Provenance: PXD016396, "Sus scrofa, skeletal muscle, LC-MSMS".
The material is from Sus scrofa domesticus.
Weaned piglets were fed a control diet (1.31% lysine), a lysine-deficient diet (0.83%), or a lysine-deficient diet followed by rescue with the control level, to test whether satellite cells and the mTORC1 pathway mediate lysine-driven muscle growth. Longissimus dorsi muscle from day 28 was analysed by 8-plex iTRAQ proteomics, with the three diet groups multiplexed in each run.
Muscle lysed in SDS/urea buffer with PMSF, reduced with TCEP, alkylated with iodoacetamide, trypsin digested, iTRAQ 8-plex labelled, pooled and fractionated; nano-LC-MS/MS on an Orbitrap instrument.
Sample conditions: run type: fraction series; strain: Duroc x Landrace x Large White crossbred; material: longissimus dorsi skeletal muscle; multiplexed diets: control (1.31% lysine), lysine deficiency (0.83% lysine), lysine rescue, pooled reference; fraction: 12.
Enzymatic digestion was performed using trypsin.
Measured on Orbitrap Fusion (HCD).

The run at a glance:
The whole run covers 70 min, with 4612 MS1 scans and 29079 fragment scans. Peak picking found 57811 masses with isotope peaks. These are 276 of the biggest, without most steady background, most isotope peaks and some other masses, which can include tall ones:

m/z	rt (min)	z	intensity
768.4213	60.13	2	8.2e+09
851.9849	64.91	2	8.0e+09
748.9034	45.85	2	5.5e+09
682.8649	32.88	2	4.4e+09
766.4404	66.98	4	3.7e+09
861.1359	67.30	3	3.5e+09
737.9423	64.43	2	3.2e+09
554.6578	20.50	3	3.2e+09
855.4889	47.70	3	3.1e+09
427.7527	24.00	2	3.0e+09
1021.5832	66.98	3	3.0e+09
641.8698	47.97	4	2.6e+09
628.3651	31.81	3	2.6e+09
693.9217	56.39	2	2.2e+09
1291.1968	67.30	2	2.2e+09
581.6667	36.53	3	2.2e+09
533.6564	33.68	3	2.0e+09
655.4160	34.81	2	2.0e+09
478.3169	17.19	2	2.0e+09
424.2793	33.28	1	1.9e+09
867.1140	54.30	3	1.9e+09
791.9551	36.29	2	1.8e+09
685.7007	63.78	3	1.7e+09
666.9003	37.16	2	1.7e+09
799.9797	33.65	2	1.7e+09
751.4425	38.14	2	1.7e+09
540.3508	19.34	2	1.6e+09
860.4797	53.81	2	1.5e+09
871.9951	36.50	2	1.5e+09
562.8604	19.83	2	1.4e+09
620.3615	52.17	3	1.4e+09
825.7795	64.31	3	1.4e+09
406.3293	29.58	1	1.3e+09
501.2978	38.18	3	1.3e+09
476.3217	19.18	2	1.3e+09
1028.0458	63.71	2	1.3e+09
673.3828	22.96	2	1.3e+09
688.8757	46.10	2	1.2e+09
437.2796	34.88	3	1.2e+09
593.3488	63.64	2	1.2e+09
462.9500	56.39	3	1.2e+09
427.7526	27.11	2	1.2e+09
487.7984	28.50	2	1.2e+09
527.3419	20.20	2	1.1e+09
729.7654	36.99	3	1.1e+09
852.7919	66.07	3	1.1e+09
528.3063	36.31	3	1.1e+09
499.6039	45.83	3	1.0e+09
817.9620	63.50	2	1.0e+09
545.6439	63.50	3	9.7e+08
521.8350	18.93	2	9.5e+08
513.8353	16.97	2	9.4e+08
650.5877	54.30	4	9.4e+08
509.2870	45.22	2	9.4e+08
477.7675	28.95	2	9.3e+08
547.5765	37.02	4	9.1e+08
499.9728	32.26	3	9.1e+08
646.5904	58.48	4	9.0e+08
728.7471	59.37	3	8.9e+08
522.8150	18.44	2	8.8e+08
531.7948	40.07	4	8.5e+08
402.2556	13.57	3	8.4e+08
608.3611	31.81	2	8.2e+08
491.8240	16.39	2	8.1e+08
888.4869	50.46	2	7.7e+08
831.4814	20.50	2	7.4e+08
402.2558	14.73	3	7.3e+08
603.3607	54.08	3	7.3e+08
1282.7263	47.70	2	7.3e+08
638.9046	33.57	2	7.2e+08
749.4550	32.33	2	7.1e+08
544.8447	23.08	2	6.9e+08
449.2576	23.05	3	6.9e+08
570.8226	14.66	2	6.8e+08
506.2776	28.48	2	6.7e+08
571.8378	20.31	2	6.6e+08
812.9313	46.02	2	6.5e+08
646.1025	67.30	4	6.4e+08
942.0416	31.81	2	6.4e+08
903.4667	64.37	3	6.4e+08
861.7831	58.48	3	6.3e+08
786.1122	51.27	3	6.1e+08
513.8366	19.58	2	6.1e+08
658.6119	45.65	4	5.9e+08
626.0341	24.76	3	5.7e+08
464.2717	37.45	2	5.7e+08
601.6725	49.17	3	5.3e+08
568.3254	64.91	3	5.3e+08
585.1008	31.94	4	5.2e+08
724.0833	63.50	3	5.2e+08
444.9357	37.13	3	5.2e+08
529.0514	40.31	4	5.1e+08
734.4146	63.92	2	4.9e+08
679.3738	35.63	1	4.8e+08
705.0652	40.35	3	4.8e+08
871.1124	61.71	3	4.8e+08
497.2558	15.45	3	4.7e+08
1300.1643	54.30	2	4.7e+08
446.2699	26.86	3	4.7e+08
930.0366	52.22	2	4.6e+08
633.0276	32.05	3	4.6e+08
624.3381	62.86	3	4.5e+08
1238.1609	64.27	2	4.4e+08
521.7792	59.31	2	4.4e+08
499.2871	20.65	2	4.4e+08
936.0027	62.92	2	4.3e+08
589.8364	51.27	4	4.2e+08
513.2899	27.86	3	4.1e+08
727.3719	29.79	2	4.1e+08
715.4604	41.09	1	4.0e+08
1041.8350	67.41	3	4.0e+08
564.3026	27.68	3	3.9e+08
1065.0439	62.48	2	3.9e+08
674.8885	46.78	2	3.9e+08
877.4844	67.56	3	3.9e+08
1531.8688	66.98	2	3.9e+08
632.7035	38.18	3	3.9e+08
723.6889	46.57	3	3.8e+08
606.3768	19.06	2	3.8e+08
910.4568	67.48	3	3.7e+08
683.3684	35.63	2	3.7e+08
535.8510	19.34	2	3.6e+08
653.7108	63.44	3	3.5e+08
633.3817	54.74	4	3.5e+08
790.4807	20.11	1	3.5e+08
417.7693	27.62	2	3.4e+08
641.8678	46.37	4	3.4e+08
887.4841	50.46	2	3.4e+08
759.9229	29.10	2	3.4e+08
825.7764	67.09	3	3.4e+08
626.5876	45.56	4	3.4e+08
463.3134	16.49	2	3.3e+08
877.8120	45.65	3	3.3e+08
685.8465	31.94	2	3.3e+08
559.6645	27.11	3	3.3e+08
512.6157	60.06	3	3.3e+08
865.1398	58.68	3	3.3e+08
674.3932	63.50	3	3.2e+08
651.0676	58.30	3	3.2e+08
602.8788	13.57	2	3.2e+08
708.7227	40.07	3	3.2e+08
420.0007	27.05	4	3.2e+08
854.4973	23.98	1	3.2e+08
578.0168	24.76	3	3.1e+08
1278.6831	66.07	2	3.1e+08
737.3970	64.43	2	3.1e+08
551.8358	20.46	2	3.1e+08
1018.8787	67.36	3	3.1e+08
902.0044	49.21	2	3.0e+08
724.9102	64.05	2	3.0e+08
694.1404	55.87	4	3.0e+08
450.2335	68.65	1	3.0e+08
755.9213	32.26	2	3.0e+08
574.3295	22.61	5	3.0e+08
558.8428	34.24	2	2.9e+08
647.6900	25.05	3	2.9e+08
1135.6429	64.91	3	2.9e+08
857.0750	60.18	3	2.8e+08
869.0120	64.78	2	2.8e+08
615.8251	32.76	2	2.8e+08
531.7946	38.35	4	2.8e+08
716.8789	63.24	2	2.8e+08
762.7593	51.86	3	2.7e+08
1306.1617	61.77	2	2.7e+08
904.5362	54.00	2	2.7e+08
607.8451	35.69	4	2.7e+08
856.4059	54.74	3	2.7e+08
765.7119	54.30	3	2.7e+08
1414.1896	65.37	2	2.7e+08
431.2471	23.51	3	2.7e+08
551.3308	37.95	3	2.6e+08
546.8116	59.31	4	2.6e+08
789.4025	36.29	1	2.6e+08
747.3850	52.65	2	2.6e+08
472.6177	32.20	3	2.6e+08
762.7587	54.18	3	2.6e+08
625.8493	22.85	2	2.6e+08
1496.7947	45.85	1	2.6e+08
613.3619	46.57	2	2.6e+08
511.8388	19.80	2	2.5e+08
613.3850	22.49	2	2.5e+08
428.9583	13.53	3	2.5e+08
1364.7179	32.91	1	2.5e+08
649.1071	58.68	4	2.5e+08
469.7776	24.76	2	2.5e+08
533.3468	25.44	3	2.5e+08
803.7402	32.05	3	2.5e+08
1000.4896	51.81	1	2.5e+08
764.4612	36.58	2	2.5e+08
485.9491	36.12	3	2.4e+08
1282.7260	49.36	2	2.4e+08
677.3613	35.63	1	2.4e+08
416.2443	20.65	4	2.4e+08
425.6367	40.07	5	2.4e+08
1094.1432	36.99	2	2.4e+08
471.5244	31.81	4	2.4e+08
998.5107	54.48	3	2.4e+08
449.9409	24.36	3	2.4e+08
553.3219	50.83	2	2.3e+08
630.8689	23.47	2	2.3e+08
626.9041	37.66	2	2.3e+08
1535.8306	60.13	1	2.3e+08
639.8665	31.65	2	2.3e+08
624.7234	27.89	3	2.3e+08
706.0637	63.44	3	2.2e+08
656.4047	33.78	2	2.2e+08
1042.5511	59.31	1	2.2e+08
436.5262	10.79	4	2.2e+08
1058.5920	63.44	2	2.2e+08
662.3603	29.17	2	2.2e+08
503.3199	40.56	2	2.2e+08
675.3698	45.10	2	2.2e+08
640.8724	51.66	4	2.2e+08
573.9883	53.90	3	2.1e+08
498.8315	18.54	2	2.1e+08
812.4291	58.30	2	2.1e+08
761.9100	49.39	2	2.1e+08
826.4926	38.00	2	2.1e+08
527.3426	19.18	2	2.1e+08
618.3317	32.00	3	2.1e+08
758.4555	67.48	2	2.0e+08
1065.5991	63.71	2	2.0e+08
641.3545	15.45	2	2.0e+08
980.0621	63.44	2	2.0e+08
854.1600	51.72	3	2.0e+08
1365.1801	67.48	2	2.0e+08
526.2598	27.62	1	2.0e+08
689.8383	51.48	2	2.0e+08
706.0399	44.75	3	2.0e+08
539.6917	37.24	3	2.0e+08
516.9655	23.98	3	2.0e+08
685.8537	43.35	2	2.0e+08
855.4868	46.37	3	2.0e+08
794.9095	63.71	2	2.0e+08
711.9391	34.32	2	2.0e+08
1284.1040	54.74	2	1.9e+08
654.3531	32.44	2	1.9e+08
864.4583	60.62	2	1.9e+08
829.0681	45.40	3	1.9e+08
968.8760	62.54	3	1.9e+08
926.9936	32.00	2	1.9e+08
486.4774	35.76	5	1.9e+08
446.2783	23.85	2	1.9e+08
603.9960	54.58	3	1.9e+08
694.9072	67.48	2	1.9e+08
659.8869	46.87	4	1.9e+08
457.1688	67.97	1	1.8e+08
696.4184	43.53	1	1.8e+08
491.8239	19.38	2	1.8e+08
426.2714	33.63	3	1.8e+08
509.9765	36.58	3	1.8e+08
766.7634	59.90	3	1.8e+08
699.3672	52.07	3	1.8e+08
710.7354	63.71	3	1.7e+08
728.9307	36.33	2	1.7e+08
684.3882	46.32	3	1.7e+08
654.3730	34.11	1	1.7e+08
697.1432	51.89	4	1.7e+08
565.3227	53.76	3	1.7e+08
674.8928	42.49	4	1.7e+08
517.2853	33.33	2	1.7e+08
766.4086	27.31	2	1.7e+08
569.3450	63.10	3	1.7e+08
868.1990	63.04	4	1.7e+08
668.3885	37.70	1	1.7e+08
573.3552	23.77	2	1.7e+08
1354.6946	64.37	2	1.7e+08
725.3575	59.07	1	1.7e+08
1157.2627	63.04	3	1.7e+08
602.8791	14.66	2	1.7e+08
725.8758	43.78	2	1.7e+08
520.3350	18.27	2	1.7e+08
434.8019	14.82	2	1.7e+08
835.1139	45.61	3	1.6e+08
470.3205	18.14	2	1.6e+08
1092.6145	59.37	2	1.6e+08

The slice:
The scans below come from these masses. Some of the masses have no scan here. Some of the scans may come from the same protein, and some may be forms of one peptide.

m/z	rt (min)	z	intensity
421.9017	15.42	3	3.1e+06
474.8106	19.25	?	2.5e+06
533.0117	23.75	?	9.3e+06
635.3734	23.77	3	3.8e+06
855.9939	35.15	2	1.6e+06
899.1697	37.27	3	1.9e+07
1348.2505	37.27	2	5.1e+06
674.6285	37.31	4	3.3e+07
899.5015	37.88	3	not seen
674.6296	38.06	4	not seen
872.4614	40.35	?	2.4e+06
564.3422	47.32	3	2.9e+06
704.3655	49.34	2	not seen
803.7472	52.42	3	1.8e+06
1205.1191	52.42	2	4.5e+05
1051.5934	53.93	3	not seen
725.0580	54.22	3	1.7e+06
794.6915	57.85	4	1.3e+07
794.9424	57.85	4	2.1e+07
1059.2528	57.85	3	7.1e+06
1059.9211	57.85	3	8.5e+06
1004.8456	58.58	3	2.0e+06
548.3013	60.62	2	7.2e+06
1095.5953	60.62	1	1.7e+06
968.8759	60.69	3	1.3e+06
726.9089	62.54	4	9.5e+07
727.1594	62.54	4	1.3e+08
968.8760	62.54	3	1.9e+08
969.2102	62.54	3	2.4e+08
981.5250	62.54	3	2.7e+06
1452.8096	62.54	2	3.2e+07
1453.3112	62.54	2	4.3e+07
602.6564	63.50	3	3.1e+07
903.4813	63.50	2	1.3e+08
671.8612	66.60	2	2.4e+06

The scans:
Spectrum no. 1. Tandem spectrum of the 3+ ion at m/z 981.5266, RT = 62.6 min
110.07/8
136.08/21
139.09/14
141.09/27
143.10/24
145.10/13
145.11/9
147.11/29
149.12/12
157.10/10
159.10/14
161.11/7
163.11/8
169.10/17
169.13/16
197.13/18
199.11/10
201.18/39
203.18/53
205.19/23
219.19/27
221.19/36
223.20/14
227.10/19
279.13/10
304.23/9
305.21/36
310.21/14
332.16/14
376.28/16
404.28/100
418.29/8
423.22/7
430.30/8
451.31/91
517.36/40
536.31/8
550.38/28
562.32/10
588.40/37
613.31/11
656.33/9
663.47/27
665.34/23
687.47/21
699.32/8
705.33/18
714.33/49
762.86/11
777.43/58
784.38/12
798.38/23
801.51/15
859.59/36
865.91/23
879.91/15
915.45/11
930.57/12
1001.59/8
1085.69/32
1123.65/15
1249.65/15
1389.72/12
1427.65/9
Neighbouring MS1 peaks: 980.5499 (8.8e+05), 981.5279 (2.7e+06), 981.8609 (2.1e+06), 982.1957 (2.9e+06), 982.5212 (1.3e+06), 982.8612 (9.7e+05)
Best hit: no peptide assigned

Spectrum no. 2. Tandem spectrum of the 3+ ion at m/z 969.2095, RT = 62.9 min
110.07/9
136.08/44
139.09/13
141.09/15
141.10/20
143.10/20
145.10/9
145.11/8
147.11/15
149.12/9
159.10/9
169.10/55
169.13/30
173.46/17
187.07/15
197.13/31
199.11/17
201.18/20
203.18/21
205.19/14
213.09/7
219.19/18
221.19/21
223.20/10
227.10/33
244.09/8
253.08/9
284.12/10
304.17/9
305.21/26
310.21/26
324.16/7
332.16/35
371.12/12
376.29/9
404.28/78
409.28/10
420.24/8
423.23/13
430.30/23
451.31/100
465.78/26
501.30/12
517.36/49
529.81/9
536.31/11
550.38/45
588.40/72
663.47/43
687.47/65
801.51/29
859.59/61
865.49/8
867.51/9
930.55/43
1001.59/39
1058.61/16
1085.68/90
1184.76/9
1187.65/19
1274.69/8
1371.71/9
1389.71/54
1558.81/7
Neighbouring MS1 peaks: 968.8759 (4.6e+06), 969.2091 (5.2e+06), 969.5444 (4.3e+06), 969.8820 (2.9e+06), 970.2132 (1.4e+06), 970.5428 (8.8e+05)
Best hit: [iTRAQ8plex]-VLAVNEAGESDPAYVPEPVLVK[iTRAQ8plex] via the M+1 peak [99%]
Peak assignments: immonium Y 136.08; internal PA-CO 141.10; internal PA 169.10; internal VP-CO 169.13; internal GE 187.07; internal VP 197.13; internal PE-CO 199.11; internal DP 213.09; internal PE 227.10; internal NE 244.09; internal DPA 284.12; internal PVL 310.21; internal PEP 324.16; internal PAY 332.16; a1 376.29; b1 404.28; y5^2+ 430.30; y1 451.31; b2 517.36; internal PEPVL 536.31; y2 550.38; b3 588.40; y3 663.47; b4 687.47; b5 801.51; y5 859.59; b6 930.55; b7 1001.59; b8 1058.61; y7 1085.68; y8 1184.76; b9 1187.65; b10 1274.69; b11-H2O 1371.71; b11 1389.71

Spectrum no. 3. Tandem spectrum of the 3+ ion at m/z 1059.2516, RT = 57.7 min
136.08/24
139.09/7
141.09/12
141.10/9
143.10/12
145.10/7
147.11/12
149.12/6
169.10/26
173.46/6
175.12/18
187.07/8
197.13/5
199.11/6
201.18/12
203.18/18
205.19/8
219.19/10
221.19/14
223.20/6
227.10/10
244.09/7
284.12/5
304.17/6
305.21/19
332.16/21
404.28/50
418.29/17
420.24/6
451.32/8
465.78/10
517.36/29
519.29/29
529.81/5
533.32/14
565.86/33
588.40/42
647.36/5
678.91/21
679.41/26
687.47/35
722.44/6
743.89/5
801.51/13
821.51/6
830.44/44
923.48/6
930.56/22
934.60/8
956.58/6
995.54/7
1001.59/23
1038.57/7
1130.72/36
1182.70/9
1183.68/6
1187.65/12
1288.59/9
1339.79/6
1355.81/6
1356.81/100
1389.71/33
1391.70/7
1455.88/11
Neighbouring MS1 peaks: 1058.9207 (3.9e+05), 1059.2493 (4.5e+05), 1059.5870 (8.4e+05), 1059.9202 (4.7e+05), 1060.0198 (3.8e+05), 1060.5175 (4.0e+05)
Best hit: [iTRAQ8plex]-VLAVNEAGESDPAYVPEPVLVK[iTRAQ8plex]DR [99%]
Peak assignments: immonium Y 136.08; internal PA 169.10; y1 175.12; internal GE 187.07; internal VP 197.13; internal PE-CO 199.11; internal PE 227.10; internal NE 244.09; internal DPA 284.12; internal PAY 332.16; b1 404.28; b2 517.36; y7^2+ 565.86; b3 588.40; y9^2+ 678.91; y9^2+ isotope 679.41; b4 687.47; y3 722.44; b5 801.51; y4 821.51; b6 930.56; y5 934.60; b7 1001.59; y7 1130.72; b9 1187.65; y9-NH3 1339.79; y9 1356.81; b11 1389.71; y10 1455.88

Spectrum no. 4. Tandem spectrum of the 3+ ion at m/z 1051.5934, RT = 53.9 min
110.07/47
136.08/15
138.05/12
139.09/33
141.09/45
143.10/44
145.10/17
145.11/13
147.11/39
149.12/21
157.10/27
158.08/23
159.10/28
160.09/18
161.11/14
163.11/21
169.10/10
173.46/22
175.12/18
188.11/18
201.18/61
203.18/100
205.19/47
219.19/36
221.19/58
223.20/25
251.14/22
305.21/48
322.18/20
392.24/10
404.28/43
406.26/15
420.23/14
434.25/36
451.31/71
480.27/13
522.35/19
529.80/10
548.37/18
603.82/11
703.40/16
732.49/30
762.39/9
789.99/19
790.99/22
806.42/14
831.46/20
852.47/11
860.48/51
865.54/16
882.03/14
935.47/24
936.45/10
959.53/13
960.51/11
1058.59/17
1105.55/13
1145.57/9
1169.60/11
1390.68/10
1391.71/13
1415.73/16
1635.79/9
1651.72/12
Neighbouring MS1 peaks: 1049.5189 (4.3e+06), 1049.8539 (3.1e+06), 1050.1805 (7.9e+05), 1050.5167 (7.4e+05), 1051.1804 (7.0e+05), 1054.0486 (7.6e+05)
Best hit: [iTRAQ8plex]-VSAEN[Deamidated]EIGIGDPSPPSK[iTRAQ8plex]PVFAK[iTRAQ8plex] [85%]
Peak assignments: b1 404.28; y1 451.31; y2 522.35; y9^2+ 789.99; b5 806.42; y5 865.54; y11^2+ 882.03; b6 935.47; y13-NH3^2+ 959.53; b8 1105.55; b11 1390.68

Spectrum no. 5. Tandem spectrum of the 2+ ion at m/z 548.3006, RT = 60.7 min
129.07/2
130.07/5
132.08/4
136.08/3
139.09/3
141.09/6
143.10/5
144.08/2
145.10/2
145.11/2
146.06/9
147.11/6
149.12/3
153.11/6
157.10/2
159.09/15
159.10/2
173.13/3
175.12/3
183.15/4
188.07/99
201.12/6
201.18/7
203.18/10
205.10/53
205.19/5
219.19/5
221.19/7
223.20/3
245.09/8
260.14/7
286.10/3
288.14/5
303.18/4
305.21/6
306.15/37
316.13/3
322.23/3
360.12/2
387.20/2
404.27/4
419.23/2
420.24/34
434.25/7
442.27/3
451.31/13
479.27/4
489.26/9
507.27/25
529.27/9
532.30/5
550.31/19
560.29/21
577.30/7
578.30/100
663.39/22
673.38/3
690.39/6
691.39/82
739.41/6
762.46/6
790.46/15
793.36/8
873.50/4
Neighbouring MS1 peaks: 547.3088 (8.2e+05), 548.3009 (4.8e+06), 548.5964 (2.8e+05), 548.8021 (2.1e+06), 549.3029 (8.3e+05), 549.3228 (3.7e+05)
Best hit: [iTRAQ8plex]-DSALVTW [99%]
Peak assignments: immonium W 159.09; internal VT-CO 173.13; internal VT 201.12; y1 205.10; y2-H2O 288.14; y2 306.15; y3-H2O 387.20; b1 420.24; a2 479.27; b2-H2O 489.26; b2 507.27; a3 550.31; b3-H2O 560.29; b3 578.30; a4 663.39; b4-H2O 673.38; b4 691.39; a5 762.46; b5 790.46; b6-H2O 873.50

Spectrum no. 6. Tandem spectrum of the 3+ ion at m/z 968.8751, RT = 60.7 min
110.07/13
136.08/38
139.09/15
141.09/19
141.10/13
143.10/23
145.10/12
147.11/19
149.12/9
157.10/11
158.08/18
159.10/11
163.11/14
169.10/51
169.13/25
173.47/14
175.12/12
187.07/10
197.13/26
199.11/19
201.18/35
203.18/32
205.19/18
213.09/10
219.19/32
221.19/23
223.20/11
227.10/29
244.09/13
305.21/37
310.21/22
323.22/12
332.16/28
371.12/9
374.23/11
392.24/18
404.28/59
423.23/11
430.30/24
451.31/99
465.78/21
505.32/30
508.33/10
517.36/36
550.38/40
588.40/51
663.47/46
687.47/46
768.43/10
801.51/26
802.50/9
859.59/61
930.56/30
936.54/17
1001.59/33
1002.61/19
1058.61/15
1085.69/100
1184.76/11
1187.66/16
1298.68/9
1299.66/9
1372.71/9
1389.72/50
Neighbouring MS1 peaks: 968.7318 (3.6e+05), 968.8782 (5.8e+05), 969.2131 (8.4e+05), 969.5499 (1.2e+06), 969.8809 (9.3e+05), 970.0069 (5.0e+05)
Compared with scan 3, this peptide measures about 271.13 Da lighter. Shared peaks include that scan's b2, b3, b4, b5, b6, b7, b9 and b11. Moved by the same mass, divided by the ion's charge: that scan's y3 to 451.31 (y1 here), y4 to 550.38 (y2 here), y5 to 663.47 (y3 here), y7 to 859.59 (y5 here), y7^2+ to 430.30 (y5^2+ here).
Best hit: [iTRAQ8plex]-VLAVNEAGESDPAYVPEPVLVK[iTRAQ8plex] [99%]
Peak assignments: immonium Y 136.08; internal PA-CO 141.10; internal PA 169.10; internal VP-CO 169.13; internal GE 187.07; internal VP 197.13; internal PE-CO 199.11; internal DP 213.09; internal PE 227.10; internal NE 244.09; internal PVL 310.21; internal PAY 332.16; b1 404.28; internal VPEP 423.23; y5^2+ 430.30; y1 451.31; b2 517.36; y2 550.38; b3 588.40; y3 663.47; b4 687.47; b5 801.51; y5 859.59; b6 930.56; b7 1001.59; b8 1058.61; y7 1085.69; y8 1184.76; b9 1187.66; b11 1389.72

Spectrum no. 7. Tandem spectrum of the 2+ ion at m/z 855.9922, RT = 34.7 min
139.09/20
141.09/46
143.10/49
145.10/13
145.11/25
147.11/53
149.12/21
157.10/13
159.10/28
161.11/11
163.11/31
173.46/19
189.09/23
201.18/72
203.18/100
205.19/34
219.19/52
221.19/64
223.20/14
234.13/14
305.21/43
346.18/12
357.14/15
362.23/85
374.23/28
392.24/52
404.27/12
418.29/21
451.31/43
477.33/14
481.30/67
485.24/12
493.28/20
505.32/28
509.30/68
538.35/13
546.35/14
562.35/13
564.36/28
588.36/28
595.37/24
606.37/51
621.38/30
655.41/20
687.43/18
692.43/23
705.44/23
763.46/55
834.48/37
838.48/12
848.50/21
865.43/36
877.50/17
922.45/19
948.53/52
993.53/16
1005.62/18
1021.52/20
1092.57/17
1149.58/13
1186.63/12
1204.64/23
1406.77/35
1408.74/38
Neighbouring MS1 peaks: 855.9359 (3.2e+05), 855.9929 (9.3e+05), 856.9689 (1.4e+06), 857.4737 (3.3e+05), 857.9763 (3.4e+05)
Best hit: [iTRAQ8plex]-SLTVENPAGSK[iTRAQ8plex] [99%]
Peak assignments: b1 392.24; y1 451.31; a2 477.33; b2 505.32; y2 538.35; b3-H2O 588.36; y3 595.37; b3 606.37; b4-H2O 687.43; b4 705.44; y5 763.46; b5 834.48; y6 877.50; b6 948.53

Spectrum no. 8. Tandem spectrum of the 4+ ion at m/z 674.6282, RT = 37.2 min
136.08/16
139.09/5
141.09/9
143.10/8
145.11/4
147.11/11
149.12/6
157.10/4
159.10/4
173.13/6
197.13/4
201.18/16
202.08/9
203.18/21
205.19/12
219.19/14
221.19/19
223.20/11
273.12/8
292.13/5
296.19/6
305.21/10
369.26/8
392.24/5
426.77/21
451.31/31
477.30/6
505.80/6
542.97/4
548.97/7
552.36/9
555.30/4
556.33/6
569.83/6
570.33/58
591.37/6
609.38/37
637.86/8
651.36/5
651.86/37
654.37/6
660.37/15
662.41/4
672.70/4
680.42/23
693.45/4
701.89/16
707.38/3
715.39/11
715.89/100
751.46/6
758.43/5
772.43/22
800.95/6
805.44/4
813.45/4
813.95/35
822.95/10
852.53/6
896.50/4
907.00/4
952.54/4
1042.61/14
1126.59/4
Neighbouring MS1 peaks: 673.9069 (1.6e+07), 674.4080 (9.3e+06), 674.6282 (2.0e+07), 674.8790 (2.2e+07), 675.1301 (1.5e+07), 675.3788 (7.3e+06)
Best hit: [iTRAQ8plex]-K[iTRAQ8plex]DTGEYQITVSNAAGTK[iTRAQ8plex] [99%]
Peak assignments: immonium Y 136.08; internal SN 202.08; internal SNA 273.12; internal YQ 292.13; y3-H2O^2+ 296.19; b1^2+ 369.26; b2^2+ 426.77; y1 451.31; b3^2+ 477.30; b4^2+ 505.80; y2 552.36; b5^2+ 570.33; y3-H2O 591.37; y3 609.38; b6^2+ 651.86; y4-H2O 662.41; y4 680.42; b7-NH3^2+ 707.38; b7^2+ 715.89; y5 751.46; b8^2+ 772.43; b9-H2O^2+ 813.95; b9^2+ 822.95; b2 852.53; b11-H2O^2+ 907.00; y7 952.54

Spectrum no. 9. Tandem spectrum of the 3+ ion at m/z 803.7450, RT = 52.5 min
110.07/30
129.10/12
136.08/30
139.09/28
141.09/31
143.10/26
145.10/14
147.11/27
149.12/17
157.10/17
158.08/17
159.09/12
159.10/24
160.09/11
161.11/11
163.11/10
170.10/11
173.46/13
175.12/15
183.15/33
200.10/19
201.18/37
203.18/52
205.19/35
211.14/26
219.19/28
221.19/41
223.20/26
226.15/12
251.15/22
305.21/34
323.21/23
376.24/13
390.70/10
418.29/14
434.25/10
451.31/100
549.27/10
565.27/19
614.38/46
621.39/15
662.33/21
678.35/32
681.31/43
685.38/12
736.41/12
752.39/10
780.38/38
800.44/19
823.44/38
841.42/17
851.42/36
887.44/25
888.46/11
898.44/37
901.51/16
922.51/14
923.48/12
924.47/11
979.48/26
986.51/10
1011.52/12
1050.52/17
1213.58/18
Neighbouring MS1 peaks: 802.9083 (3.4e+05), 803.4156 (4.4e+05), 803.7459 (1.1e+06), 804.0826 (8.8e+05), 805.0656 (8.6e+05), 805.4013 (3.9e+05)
Best hit: IHAENLYGISDPLVSDSM[Oxidation]K[iTRAQ8plex] [99%]
Peak assignments: immonium H 110.07; immonium Y 136.08; b2 251.15; y1 451.31; b5 565.27; y3-CH4SO 621.39; b6 678.35; y3 685.38; y4-CH4SO 736.41; y5-CH4SO 823.44; b7 841.42; y5 887.44; b8 898.44; y6-CH4SO 922.51; y6 986.51; b9 1011.52; b11 1213.58

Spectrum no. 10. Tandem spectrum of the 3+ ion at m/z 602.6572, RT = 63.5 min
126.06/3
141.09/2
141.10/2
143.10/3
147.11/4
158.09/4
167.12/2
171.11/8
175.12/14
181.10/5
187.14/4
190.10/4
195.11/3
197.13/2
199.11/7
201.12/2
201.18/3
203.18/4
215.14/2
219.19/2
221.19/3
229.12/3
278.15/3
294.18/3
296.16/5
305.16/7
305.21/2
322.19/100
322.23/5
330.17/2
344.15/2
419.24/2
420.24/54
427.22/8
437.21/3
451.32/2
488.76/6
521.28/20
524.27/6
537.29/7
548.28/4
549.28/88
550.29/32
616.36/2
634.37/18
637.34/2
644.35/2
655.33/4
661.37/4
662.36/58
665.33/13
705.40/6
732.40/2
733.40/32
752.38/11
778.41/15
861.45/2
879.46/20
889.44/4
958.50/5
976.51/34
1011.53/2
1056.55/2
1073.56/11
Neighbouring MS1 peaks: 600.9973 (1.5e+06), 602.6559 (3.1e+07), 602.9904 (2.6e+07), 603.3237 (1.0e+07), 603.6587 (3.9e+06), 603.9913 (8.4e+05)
Best hit: [iTRAQ8plex]-DELAPPTLDLDFR [99%]
Peak assignments: y1-NH3 158.09; internal PP-CO 167.12; internal PT-CO 171.11; y1 175.12; internal PT-H2O 181.10; internal TL-CO 187.14; internal PP 195.11; internal TL-H2O 197.13; internal PT 199.11; internal LD-CO 201.12; internal TL 215.14; internal LD 229.12; internal PPT-H2O 278.15; internal PPT 296.16; y2-NH3 305.16; y2 322.19; internal TLD 330.17; internal DLD 344.15; b1 420.24; internal PTLD 427.22; y3 437.21; y8^2+ 488.76; a2 521.28; internal PPTLD 524.27; y9^2+ 537.29; b2 549.28; a3 634.37; b3-H2O 644.35; internal PTLDLD 655.33; b3 662.36; y5 665.33; a4 705.40; b4 733.40; y6 778.41; y7-H2O 861.45; y7 879.46; y8-H2O 958.50; y8 976.51; y9-NH3 1056.55; y9 1073.56

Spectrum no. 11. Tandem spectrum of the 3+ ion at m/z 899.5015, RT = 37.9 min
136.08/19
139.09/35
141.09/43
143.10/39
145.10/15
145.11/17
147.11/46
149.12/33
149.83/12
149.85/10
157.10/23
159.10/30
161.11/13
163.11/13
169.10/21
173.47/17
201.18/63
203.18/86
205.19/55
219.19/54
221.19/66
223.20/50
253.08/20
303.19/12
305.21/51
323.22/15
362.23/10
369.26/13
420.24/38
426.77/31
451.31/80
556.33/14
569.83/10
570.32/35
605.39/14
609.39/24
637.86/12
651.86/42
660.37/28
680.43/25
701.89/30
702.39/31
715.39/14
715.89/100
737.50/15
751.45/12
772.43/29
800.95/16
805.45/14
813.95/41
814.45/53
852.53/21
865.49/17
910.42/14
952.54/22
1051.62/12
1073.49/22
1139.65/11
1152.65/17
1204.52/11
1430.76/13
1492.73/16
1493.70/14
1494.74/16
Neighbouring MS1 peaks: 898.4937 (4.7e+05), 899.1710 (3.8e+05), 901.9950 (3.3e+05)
Best hit: [iTRAQ8plex]-K[iTRAQ8plex]DTGEYQITVSNAAGTK[iTRAQ8plex] via the M+1 peak [99%]
Peak assignments: immonium Y 136.08; cleaved tag 305.21; b1^2+ 369.26; b2^2+ 426.77; y1 451.31; b5^2+ 570.32; y3 609.39; b6^2+ 651.86; y4 680.43; b7^2+ 715.89; b1 737.50; y5 751.45; b8^2+ 772.43; b9-H2O^2+ 813.95; b9-NH3^2+ 814.45; b2 852.53; y6 865.49; y7 952.54; y8 1051.62; b5 1139.65; y9 1152.65; b7 1430.76

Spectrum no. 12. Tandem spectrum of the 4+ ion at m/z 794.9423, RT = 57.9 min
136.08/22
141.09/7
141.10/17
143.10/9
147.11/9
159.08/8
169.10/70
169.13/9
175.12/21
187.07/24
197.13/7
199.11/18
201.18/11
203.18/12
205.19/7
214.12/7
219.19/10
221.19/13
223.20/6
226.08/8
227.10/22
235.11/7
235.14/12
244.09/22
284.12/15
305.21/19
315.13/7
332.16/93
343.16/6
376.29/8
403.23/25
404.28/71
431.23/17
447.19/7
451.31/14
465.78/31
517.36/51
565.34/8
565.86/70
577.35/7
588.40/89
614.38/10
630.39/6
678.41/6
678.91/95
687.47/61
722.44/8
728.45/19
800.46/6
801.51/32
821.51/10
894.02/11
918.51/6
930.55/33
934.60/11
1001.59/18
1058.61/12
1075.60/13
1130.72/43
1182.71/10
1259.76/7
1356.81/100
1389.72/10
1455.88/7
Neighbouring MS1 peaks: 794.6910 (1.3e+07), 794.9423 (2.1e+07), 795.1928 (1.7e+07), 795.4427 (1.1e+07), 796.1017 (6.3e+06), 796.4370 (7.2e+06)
Best hit: [iTRAQ8plex]-VLAVNEAGESDPAYVPEPVLVK[iTRAQ8plex]DR via the M+1 peak [99%]
Peak assignments: immonium Y 136.08; internal PA-CO 141.10; internal GE-CO 159.08; internal PA 169.10; internal VP-CO 169.13; y1 175.12; internal GE 187.07; internal VP 197.13; internal PE-CO 199.11; internal VN 214.12; internal NE-H2O 226.08; internal PE 227.10; internal AY 235.11; internal NE 244.09; internal DPA 284.12; internal NEA 315.13; internal PAY 332.16; internal VNE 343.16; a1 376.29; b1 404.28; internal DPAY 447.19; b2 517.36; y7^2+ 565.86; b3 588.40; y8^2+ 630.39; y9^2+ 678.91; b4 687.47; y3 722.44; y10^2+ 728.45; b5 801.51; y4 821.51; y13^2+ 894.02; b6 930.55; y5 934.60; b7 1001.59; b8 1058.61; y7 1130.72; y8 1259.76; y9 1356.81; b11 1389.72; y10 1455.88

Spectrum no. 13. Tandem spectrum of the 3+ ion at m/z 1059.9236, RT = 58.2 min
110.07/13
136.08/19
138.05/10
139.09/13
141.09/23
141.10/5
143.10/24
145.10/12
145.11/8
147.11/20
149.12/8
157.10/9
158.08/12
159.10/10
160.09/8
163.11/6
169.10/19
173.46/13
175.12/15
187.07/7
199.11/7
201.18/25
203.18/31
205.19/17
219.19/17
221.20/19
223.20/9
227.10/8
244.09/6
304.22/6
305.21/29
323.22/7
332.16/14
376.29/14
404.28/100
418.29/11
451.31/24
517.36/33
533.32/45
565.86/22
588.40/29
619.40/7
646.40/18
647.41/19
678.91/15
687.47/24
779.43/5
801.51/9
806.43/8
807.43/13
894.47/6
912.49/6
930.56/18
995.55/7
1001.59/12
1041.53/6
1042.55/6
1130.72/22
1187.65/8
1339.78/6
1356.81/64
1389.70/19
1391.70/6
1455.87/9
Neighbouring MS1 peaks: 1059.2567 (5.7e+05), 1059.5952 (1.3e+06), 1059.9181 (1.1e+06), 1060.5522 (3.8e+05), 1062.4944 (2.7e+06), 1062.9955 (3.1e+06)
Best hit: [iTRAQ8plex]-VLAVNEAGESDPAYVPEPVLVK[iTRAQ8plex]DR via the M+2 peak [99%]
Peak assignments: immonium Y 136.08; internal PA-CO 141.10; internal PA 169.10; y1 175.12; internal GE 187.07; internal PE-CO 199.11; internal PE 227.10; internal NE 244.09; internal PAY 332.16; a1 376.29; b1 404.28; b2 517.36; y7^2+ 565.86; b3 588.40; y9^2+ 678.91; b4 687.47; b5 801.51; b6 930.56; b7 1001.59; y7 1130.72; b9 1187.65; y9-NH3 1339.78; y9 1356.81; b11 1389.70; y10 1455.87

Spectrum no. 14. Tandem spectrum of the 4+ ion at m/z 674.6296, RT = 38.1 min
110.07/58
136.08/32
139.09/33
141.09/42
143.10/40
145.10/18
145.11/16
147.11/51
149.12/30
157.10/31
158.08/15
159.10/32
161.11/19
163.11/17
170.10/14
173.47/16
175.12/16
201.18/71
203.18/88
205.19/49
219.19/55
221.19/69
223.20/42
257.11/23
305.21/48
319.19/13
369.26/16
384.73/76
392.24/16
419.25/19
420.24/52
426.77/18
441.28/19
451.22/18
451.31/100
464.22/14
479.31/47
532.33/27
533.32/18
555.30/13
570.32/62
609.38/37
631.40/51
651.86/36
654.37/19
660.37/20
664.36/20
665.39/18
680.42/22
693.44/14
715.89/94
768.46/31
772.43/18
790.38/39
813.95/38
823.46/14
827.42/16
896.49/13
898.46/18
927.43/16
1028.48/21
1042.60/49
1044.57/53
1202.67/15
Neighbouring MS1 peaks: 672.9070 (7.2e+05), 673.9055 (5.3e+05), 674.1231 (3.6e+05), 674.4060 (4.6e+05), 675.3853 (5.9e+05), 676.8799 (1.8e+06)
The same precursor as scan 8. The peaks in common include that scan's b2^2+, b5^2+, b6^2+, b7^2+, b8^2+, y1, y3 and y4.
Best hit: [iTRAQ8plex]-K[iTRAQ8plex]DTGEYQITVSNAAGTK[iTRAQ8plex] [99%]
Peak assignments: immonium Y 136.08; b1^2+ 369.26; b2^2+ 426.77; y1 451.31; b5^2+ 570.32; y3 609.38; b6^2+ 651.86; y4 680.42; b7^2+ 715.89; b8^2+ 772.43; b9-H2O^2+ 813.95

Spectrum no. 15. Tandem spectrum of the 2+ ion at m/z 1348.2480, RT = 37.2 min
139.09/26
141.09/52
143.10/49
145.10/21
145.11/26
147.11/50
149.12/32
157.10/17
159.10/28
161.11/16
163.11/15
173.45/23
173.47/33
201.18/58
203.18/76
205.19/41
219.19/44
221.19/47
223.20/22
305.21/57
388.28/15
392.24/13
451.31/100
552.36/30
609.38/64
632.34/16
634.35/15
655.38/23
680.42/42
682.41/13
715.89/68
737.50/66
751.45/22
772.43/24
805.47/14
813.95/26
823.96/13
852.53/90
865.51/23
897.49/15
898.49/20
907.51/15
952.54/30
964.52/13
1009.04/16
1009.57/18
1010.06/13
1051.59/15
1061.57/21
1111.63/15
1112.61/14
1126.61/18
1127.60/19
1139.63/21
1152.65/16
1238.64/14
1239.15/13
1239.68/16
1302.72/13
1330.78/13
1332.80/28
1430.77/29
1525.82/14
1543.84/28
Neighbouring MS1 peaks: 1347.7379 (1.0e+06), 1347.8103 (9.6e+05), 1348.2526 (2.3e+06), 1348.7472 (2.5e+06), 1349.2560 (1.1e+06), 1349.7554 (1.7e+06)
The same neutral mass as scan 8, in a different charge state and at about the same time. Shared peaks include that scan's b2, b8^2+, y1, y2, y3, y4, y5 and y7.
Best hit: [iTRAQ8plex]-K[iTRAQ8plex]DTGEYQITVSNAAGTK[iTRAQ8plex] [99%]
Peak assignments: y1 451.31; y2 552.36; y3 609.38; y4 680.42; b1 737.50; y5 751.45; b8^2+ 772.43; b9-H2O^2+ 813.95; b2 852.53; y6 865.51; b11-NH3^2+ 907.51; y7 952.54; b12-NH3^2+ 964.52; y8 1051.59; b5 1139.63; y9 1152.65; b6 1302.72; b7 1430.77; b8-H2O 1525.82; b8 1543.84

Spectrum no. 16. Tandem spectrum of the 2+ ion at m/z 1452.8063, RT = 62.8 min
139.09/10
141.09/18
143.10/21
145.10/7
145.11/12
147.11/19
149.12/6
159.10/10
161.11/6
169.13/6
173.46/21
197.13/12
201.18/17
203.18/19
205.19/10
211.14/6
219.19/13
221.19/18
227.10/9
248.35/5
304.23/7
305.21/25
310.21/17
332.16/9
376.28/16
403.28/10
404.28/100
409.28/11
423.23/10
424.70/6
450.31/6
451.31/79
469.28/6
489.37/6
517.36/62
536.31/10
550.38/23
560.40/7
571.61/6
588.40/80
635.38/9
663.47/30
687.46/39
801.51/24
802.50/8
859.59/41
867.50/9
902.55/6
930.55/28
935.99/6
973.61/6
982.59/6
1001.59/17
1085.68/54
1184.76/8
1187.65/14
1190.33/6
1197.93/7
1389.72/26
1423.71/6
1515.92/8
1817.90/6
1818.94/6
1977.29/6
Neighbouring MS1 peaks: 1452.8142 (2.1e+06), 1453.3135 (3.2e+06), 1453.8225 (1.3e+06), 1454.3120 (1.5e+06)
The same neutral mass as scan 6, at another charge, but 2 min later. Shared peaks include scan 6's b9, b11, y1, y2, y3, y5, y7 and y8.
Best hit: [iTRAQ8plex]-VLAVNEAGESDPAYVPEPVLVK[iTRAQ8plex] [99%]
Peak assignments: internal VP-CO 169.13; internal VP 197.13; internal PE 227.10; internal PVL 310.21; internal PAY 332.16; a1 376.28; b1 404.28; internal PVLV 409.28; y1 451.31; a2 489.37; b2 517.36; y2 550.38; a3 560.40; b3 588.40; internal PEPVLV 635.38; y3 663.47; b4 687.46; b5 801.51; y5 859.59; b6 930.55; b7 1001.59; y7 1085.68; y8 1184.76; b9 1187.65; b11 1389.72; y11 1515.92

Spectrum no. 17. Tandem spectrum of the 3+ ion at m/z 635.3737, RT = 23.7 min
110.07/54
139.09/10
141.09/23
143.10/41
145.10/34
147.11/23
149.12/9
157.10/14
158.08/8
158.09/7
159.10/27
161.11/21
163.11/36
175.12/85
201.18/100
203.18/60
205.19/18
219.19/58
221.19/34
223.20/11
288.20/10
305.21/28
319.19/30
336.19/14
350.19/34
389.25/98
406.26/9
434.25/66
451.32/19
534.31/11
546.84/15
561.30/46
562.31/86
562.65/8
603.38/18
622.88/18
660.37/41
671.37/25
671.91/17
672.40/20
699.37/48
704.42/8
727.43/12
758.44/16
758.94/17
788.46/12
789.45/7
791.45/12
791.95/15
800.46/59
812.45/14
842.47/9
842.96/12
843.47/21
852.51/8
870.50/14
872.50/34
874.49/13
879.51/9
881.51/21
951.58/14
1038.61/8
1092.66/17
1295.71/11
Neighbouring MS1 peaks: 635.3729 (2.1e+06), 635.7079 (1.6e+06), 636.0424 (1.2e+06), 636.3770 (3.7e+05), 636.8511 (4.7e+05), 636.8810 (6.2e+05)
Best hit: [iTRAQ8plex]-EQHIK[iTRAQ8plex]VGDTLR [99%]
Peak assignments: immonium H 110.07; internal VG 157.10; y1-NH3 158.09; y1 175.12; y2 288.20; b3^2+ 350.19; y3 389.25; a1 406.26; b1 434.25; a2 534.31; y7^2+ 546.84; y5 561.30; b2 562.31; y8^2+ 603.38; b5^2+ 622.88; y6 660.37; a3 671.37; y9^2+ 671.91; b6^2+ 672.40; b3 699.37; internal K[iTRAQ8plex]VGD 704.42; y10-NH3^2+ 727.43; b8^2+ 758.44; b8^2+ isotope 758.94; b9-NH3^2+ 800.46; b4 812.45; y7 1092.66

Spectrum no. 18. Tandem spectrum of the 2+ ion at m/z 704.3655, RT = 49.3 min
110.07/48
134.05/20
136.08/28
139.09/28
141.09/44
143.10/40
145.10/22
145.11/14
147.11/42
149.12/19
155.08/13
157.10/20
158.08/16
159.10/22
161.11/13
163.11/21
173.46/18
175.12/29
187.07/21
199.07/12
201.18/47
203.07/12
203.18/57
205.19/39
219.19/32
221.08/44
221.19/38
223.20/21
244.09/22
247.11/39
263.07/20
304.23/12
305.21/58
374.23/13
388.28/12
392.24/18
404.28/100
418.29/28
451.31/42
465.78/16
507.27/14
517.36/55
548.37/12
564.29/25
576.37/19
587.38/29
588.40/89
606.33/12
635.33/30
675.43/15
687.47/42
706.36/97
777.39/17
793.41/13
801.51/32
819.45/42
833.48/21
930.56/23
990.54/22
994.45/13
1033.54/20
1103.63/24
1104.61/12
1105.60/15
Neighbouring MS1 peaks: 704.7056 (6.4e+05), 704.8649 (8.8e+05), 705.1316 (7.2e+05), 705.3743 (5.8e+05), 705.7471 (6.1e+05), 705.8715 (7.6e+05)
Relative to scan 16, this peptide measures about 1496.88 Da lighter. Shared peaks include scan 16's b1, b2, b3, b4, b5 and b6.
Best hit: [iTRAQ8plex]-VLAVNEAGESD [99%]
Peak assignments: y1 134.05; y2-H2O 203.07; y2 221.08; b1 404.28; b2 517.36; b3 588.40; b4 687.47; b5 801.51; b6 930.56

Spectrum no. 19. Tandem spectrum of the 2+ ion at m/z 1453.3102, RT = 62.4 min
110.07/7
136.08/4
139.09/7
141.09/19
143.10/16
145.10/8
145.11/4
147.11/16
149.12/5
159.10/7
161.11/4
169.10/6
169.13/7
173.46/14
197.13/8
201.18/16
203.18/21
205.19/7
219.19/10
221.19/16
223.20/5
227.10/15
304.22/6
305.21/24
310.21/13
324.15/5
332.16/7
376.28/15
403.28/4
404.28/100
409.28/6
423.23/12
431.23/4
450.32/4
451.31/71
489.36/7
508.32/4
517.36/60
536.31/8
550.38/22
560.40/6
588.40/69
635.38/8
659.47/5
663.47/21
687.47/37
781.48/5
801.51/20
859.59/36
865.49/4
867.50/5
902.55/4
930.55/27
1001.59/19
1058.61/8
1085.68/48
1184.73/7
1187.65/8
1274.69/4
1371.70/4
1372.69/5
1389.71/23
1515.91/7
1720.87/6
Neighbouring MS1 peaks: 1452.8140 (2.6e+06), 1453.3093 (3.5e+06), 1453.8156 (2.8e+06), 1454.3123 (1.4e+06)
Best hit: [iTRAQ8plex]-VLAVNEAGESDPAYVPEPVLVK[iTRAQ8plex] via the M+1 peak [99%]
Peak assignments: immonium Y 136.08; internal PA 169.10; internal VP-CO 169.13; internal VP 197.13; internal PE 227.10; internal PVL 310.21; internal PEP 324.15; internal PAY 332.16; a1 376.28; b1 404.28; internal PVLV 409.28; internal PAYV 431.23; y1 451.31; a2 489.36; b2 517.36; y2 550.38; a3 560.40; b3 588.40; internal PEPVLV 635.38; a4 659.47; y3 663.47; b4 687.47; b5 801.51; y5 859.59; b6 930.55; b7 1001.59; b8 1058.61; y7 1085.68; y8 1184.73; b9 1187.65; b10 1274.69; b11-H2O 1371.70; b11-NH3 1372.69; b11 1389.71; y11 1515.91; b14 1720.87

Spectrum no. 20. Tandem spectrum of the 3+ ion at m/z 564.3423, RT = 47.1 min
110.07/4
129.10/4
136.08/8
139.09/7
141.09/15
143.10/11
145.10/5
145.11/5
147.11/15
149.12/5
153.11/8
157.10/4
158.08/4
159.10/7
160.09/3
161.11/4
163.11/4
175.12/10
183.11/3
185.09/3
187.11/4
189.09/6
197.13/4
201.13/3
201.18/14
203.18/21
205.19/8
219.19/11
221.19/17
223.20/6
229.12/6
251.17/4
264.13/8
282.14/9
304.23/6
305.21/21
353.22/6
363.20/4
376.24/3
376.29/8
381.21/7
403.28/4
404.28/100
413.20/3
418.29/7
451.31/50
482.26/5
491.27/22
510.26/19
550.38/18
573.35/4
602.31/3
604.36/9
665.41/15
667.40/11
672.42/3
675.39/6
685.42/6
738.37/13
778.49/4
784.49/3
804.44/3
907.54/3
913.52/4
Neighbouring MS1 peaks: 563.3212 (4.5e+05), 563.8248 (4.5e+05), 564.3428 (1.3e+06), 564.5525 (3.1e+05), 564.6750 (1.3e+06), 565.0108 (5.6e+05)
Best hit: [iTRAQ8plex]-VPPSVELDVK[iTRAQ8plex] [99%]
Peak assignments: internal PPS-H2O 264.13; internal PPS 282.14; a1 376.29; internal PPSV 381.21; b1 404.28; internal PSVE 413.20; y1 451.31; internal PPSVE 510.26; y2 550.38; y3 665.41; b4-H2O 667.40; b4 685.42; y4 778.49; b5 784.49; y5 907.54; b6 913.52

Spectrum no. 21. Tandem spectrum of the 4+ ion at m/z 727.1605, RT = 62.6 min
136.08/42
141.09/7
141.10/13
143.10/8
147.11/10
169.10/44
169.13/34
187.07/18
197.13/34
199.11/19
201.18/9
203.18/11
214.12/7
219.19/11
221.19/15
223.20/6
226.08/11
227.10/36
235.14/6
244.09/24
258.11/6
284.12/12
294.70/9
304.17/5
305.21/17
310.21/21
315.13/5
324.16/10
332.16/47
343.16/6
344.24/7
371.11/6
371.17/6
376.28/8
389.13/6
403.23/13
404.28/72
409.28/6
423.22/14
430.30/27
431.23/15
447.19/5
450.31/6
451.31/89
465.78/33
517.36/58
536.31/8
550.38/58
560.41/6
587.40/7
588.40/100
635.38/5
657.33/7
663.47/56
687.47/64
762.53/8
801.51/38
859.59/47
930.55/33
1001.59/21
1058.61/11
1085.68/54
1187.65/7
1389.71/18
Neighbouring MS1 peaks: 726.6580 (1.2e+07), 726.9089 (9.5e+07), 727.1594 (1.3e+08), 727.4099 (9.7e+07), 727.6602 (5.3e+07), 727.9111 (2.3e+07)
Best hit: [iTRAQ8plex]-VLAVNEAGESDPAYVPEPVLVK[iTRAQ8plex] via the M+1 peak [99%]
Peak assignments: immonium Y 136.08; internal PA-CO 141.10; internal PA 169.10; internal VP-CO 169.13; internal GE 187.07; internal VP 197.13; internal PE-CO 199.11; internal VN 214.12; internal NE-H2O 226.08; internal PE 227.10; internal NE 244.09; internal EAG 258.11; internal DPA 284.12; internal PVL 310.21; internal NEA 315.13; internal PEP 324.16; internal PAY 332.16; internal VNE 343.16; a1 376.28; internal GESD 389.13; b1 404.28; internal VPEP 423.22; y5^2+ 430.30; internal PAYV 431.23; y1 451.31; b2 517.36; internal PEPVL 536.31; y2 550.38; a3 560.41; b3 588.40; internal PEPVLV 635.38; y3 663.47; b4 687.47; y4 762.53; b5 801.51; y5 859.59; b6 930.55; b7 1001.59; b8 1058.61; y7 1085.68; b9 1187.65; b11 1389.71

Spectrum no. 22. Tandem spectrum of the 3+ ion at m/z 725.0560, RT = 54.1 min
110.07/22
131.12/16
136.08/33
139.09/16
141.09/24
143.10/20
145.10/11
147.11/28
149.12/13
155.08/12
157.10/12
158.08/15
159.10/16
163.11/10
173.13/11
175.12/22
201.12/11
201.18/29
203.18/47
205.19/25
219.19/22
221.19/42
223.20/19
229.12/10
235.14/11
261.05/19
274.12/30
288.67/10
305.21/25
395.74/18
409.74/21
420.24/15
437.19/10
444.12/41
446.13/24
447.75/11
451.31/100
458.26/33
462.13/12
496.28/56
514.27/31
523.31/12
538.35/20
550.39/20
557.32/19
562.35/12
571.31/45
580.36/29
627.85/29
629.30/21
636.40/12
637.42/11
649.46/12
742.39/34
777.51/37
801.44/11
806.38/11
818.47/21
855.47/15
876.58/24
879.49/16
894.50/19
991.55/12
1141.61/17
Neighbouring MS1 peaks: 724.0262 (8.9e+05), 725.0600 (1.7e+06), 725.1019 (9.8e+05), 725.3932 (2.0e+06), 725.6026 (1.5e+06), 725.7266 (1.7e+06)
Best hit: [iTRAQ8plex]-DRLEPPELILDANM[Oxidation]AR [99%]
Peak assignments: y1 175.12; b2^2+ 288.67; b4^2+ 409.74; b1 420.24; b5^2+ 458.26; y5-CH4SO 514.27; b7^2+ 571.31; b8^2+ 627.85; y6-CH4SO 629.30; y7-CH4SO 742.39; b4-NH3 801.44; y7 806.38; b4 818.47; y8-CH4SO 855.47; b7 1141.61

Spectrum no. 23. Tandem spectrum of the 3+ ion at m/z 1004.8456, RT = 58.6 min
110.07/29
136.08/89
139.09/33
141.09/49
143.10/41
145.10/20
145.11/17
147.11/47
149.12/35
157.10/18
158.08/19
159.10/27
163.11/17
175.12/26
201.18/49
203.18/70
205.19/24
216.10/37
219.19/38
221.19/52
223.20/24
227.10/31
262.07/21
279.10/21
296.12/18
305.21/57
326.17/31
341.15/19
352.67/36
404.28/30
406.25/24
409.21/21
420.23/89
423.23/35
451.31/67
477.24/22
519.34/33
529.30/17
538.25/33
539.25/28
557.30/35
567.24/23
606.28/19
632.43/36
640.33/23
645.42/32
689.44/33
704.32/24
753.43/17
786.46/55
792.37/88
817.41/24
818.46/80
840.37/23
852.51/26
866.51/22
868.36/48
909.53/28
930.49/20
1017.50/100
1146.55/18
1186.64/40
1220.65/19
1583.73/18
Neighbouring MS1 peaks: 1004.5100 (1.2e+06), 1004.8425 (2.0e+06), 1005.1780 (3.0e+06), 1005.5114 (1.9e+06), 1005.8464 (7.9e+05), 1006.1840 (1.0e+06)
Best hit: [iTRAQ8plex]-DHM[Oxidation]IISWK[iTRAQ8plex]PPLDDGGSEITNY [80%]
Peak assignments: immonium H 110.07; immonium Y 136.08; y2-NH3 279.10; y2 296.12; cleaved tag 305.21; internal PLD 326.17; b3^2+ 352.67; b4^2+ 409.21; b1 420.23; a2 529.30; b2 557.30; b3-CH4SO 640.33; b3 704.32; b4 817.41; b8^2+ 818.46; y8 840.37; b5 930.49

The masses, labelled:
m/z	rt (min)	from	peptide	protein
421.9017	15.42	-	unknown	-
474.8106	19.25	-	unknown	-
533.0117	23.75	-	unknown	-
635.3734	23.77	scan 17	[iTRAQ8plex]-EQHIK[iTRAQ8plex]VGDTLR	Titin (A0A480SN35)
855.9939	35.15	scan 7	[iTRAQ8plex]-SLTVENPAGSK[iTRAQ8plex]	Titin (A0A480SN35)
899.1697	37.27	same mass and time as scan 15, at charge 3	[iTRAQ8plex]-K[iTRAQ8plex]DTGEYQITVSNAAGTK[iTRAQ8plex]	Titin (A0A480SN35)
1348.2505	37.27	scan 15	[iTRAQ8plex]-K[iTRAQ8plex]DTGEYQITVSNAAGTK[iTRAQ8plex]	Titin (A0A480SN35)
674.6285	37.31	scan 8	[iTRAQ8plex]-K[iTRAQ8plex]DTGEYQITVSNAAGTK[iTRAQ8plex]	Titin (A0A480SN35)
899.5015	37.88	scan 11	[iTRAQ8plex]-K[iTRAQ8plex]DTGEYQITVSNAAGTK[iTRAQ8plex] via the M+1 peak	Titin (A0A480SN35)
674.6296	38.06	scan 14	[iTRAQ8plex]-K[iTRAQ8plex]DTGEYQITVSNAAGTK[iTRAQ8plex]	Titin (A0A480SN35)
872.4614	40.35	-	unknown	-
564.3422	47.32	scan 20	[iTRAQ8plex]-VPPSVELDVK[iTRAQ8plex]	Titin (A0A480SN35)
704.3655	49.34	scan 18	[iTRAQ8plex]-VLAVNEAGESD	Titin (A0A480SN35)
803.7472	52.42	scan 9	IHAENLYGISDPLVSDSM[Oxidation]K[iTRAQ8plex]	Titin (A0A480SN35)
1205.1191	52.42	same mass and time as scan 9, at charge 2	IHAENLYGISDPLVSDSM[Oxidation]K[iTRAQ8plex]	Titin (A0A480SN35)
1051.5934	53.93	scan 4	[iTRAQ8plex]-VSAEN[Deamidated]EIGIGDPSPPSK[iTRAQ8plex]PVFAK[iTRAQ8plex]	Titin (A0A480SN35)
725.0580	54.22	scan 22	[iTRAQ8plex]-DRLEPPELILDANM[Oxidation]AR	Titin (A0A480SN35)
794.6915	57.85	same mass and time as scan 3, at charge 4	[iTRAQ8plex]-VLAVNEAGESDPAYVPEPVLVK[iTRAQ8plex]DR	Titin (A0A480SN35)
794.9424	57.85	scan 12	[iTRAQ8plex]-VLAVNEAGESDPAYVPEPVLVK[iTRAQ8plex]DR via the M+1 peak	Titin (A0A480SN35)
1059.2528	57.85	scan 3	[iTRAQ8plex]-VLAVNEAGESDPAYVPEPVLVK[iTRAQ8plex]DR	Titin (A0A480SN35)
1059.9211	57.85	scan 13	[iTRAQ8plex]-VLAVNEAGESDPAYVPEPVLVK[iTRAQ8plex]DR via the M+2 peak	Titin (A0A480SN35)
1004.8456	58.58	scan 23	[iTRAQ8plex]-DHM[Oxidation]IISWK[iTRAQ8plex]PPLDDGGSEITNY (uncertain)	Titin (A0A480SN35), if the peptide is right
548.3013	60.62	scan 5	[iTRAQ8plex]-DSALVTW	Titin (A0A480SN35)
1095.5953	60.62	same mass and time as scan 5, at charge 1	[iTRAQ8plex]-DSALVTW	Titin (A0A480SN35)
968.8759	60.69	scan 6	[iTRAQ8plex]-VLAVNEAGESDPAYVPEPVLVK[iTRAQ8plex]	Titin (A0A480SN35)
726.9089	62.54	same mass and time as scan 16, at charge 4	[iTRAQ8plex]-VLAVNEAGESDPAYVPEPVLVK[iTRAQ8plex]	Titin (A0A480SN35)
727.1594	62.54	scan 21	[iTRAQ8plex]-VLAVNEAGESDPAYVPEPVLVK[iTRAQ8plex] via the M+1 peak	Titin (A0A480SN35)
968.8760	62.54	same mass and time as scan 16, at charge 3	[iTRAQ8plex]-VLAVNEAGESDPAYVPEPVLVK[iTRAQ8plex]	Titin (A0A480SN35)
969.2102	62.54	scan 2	[iTRAQ8plex]-VLAVNEAGESDPAYVPEPVLVK[iTRAQ8plex] via the M+1 peak	Titin (A0A480SN35)
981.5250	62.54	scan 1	unknown	-
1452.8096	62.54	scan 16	[iTRAQ8plex]-VLAVNEAGESDPAYVPEPVLVK[iTRAQ8plex]	Titin (A0A480SN35)
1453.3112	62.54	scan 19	[iTRAQ8plex]-VLAVNEAGESDPAYVPEPVLVK[iTRAQ8plex] via the M+1 peak	Titin (A0A480SN35)
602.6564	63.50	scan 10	[iTRAQ8plex]-DELAPPTLDLDFR	Titin (A0A480SN35)
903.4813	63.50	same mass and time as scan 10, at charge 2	[iTRAQ8plex]-DELAPPTLDLDFR	Titin (A0A480SN35)
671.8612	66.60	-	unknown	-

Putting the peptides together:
- Scans 2, 3, 4, 5, 6, 7, 8, 9, 10, 11, 12, 13, 14, 15, 16, 17, 18, 19, 20, 21 and 22: 12 peptides of Titin (A0A480SN35). These scans cover residues 11588-11600, 11761-11779, 11801-11807, 11861-11882, 11964-12012, 12063-12073, 12281-12290 and 12351-12367 of its 28113 residues. Scan 23 may belong here too.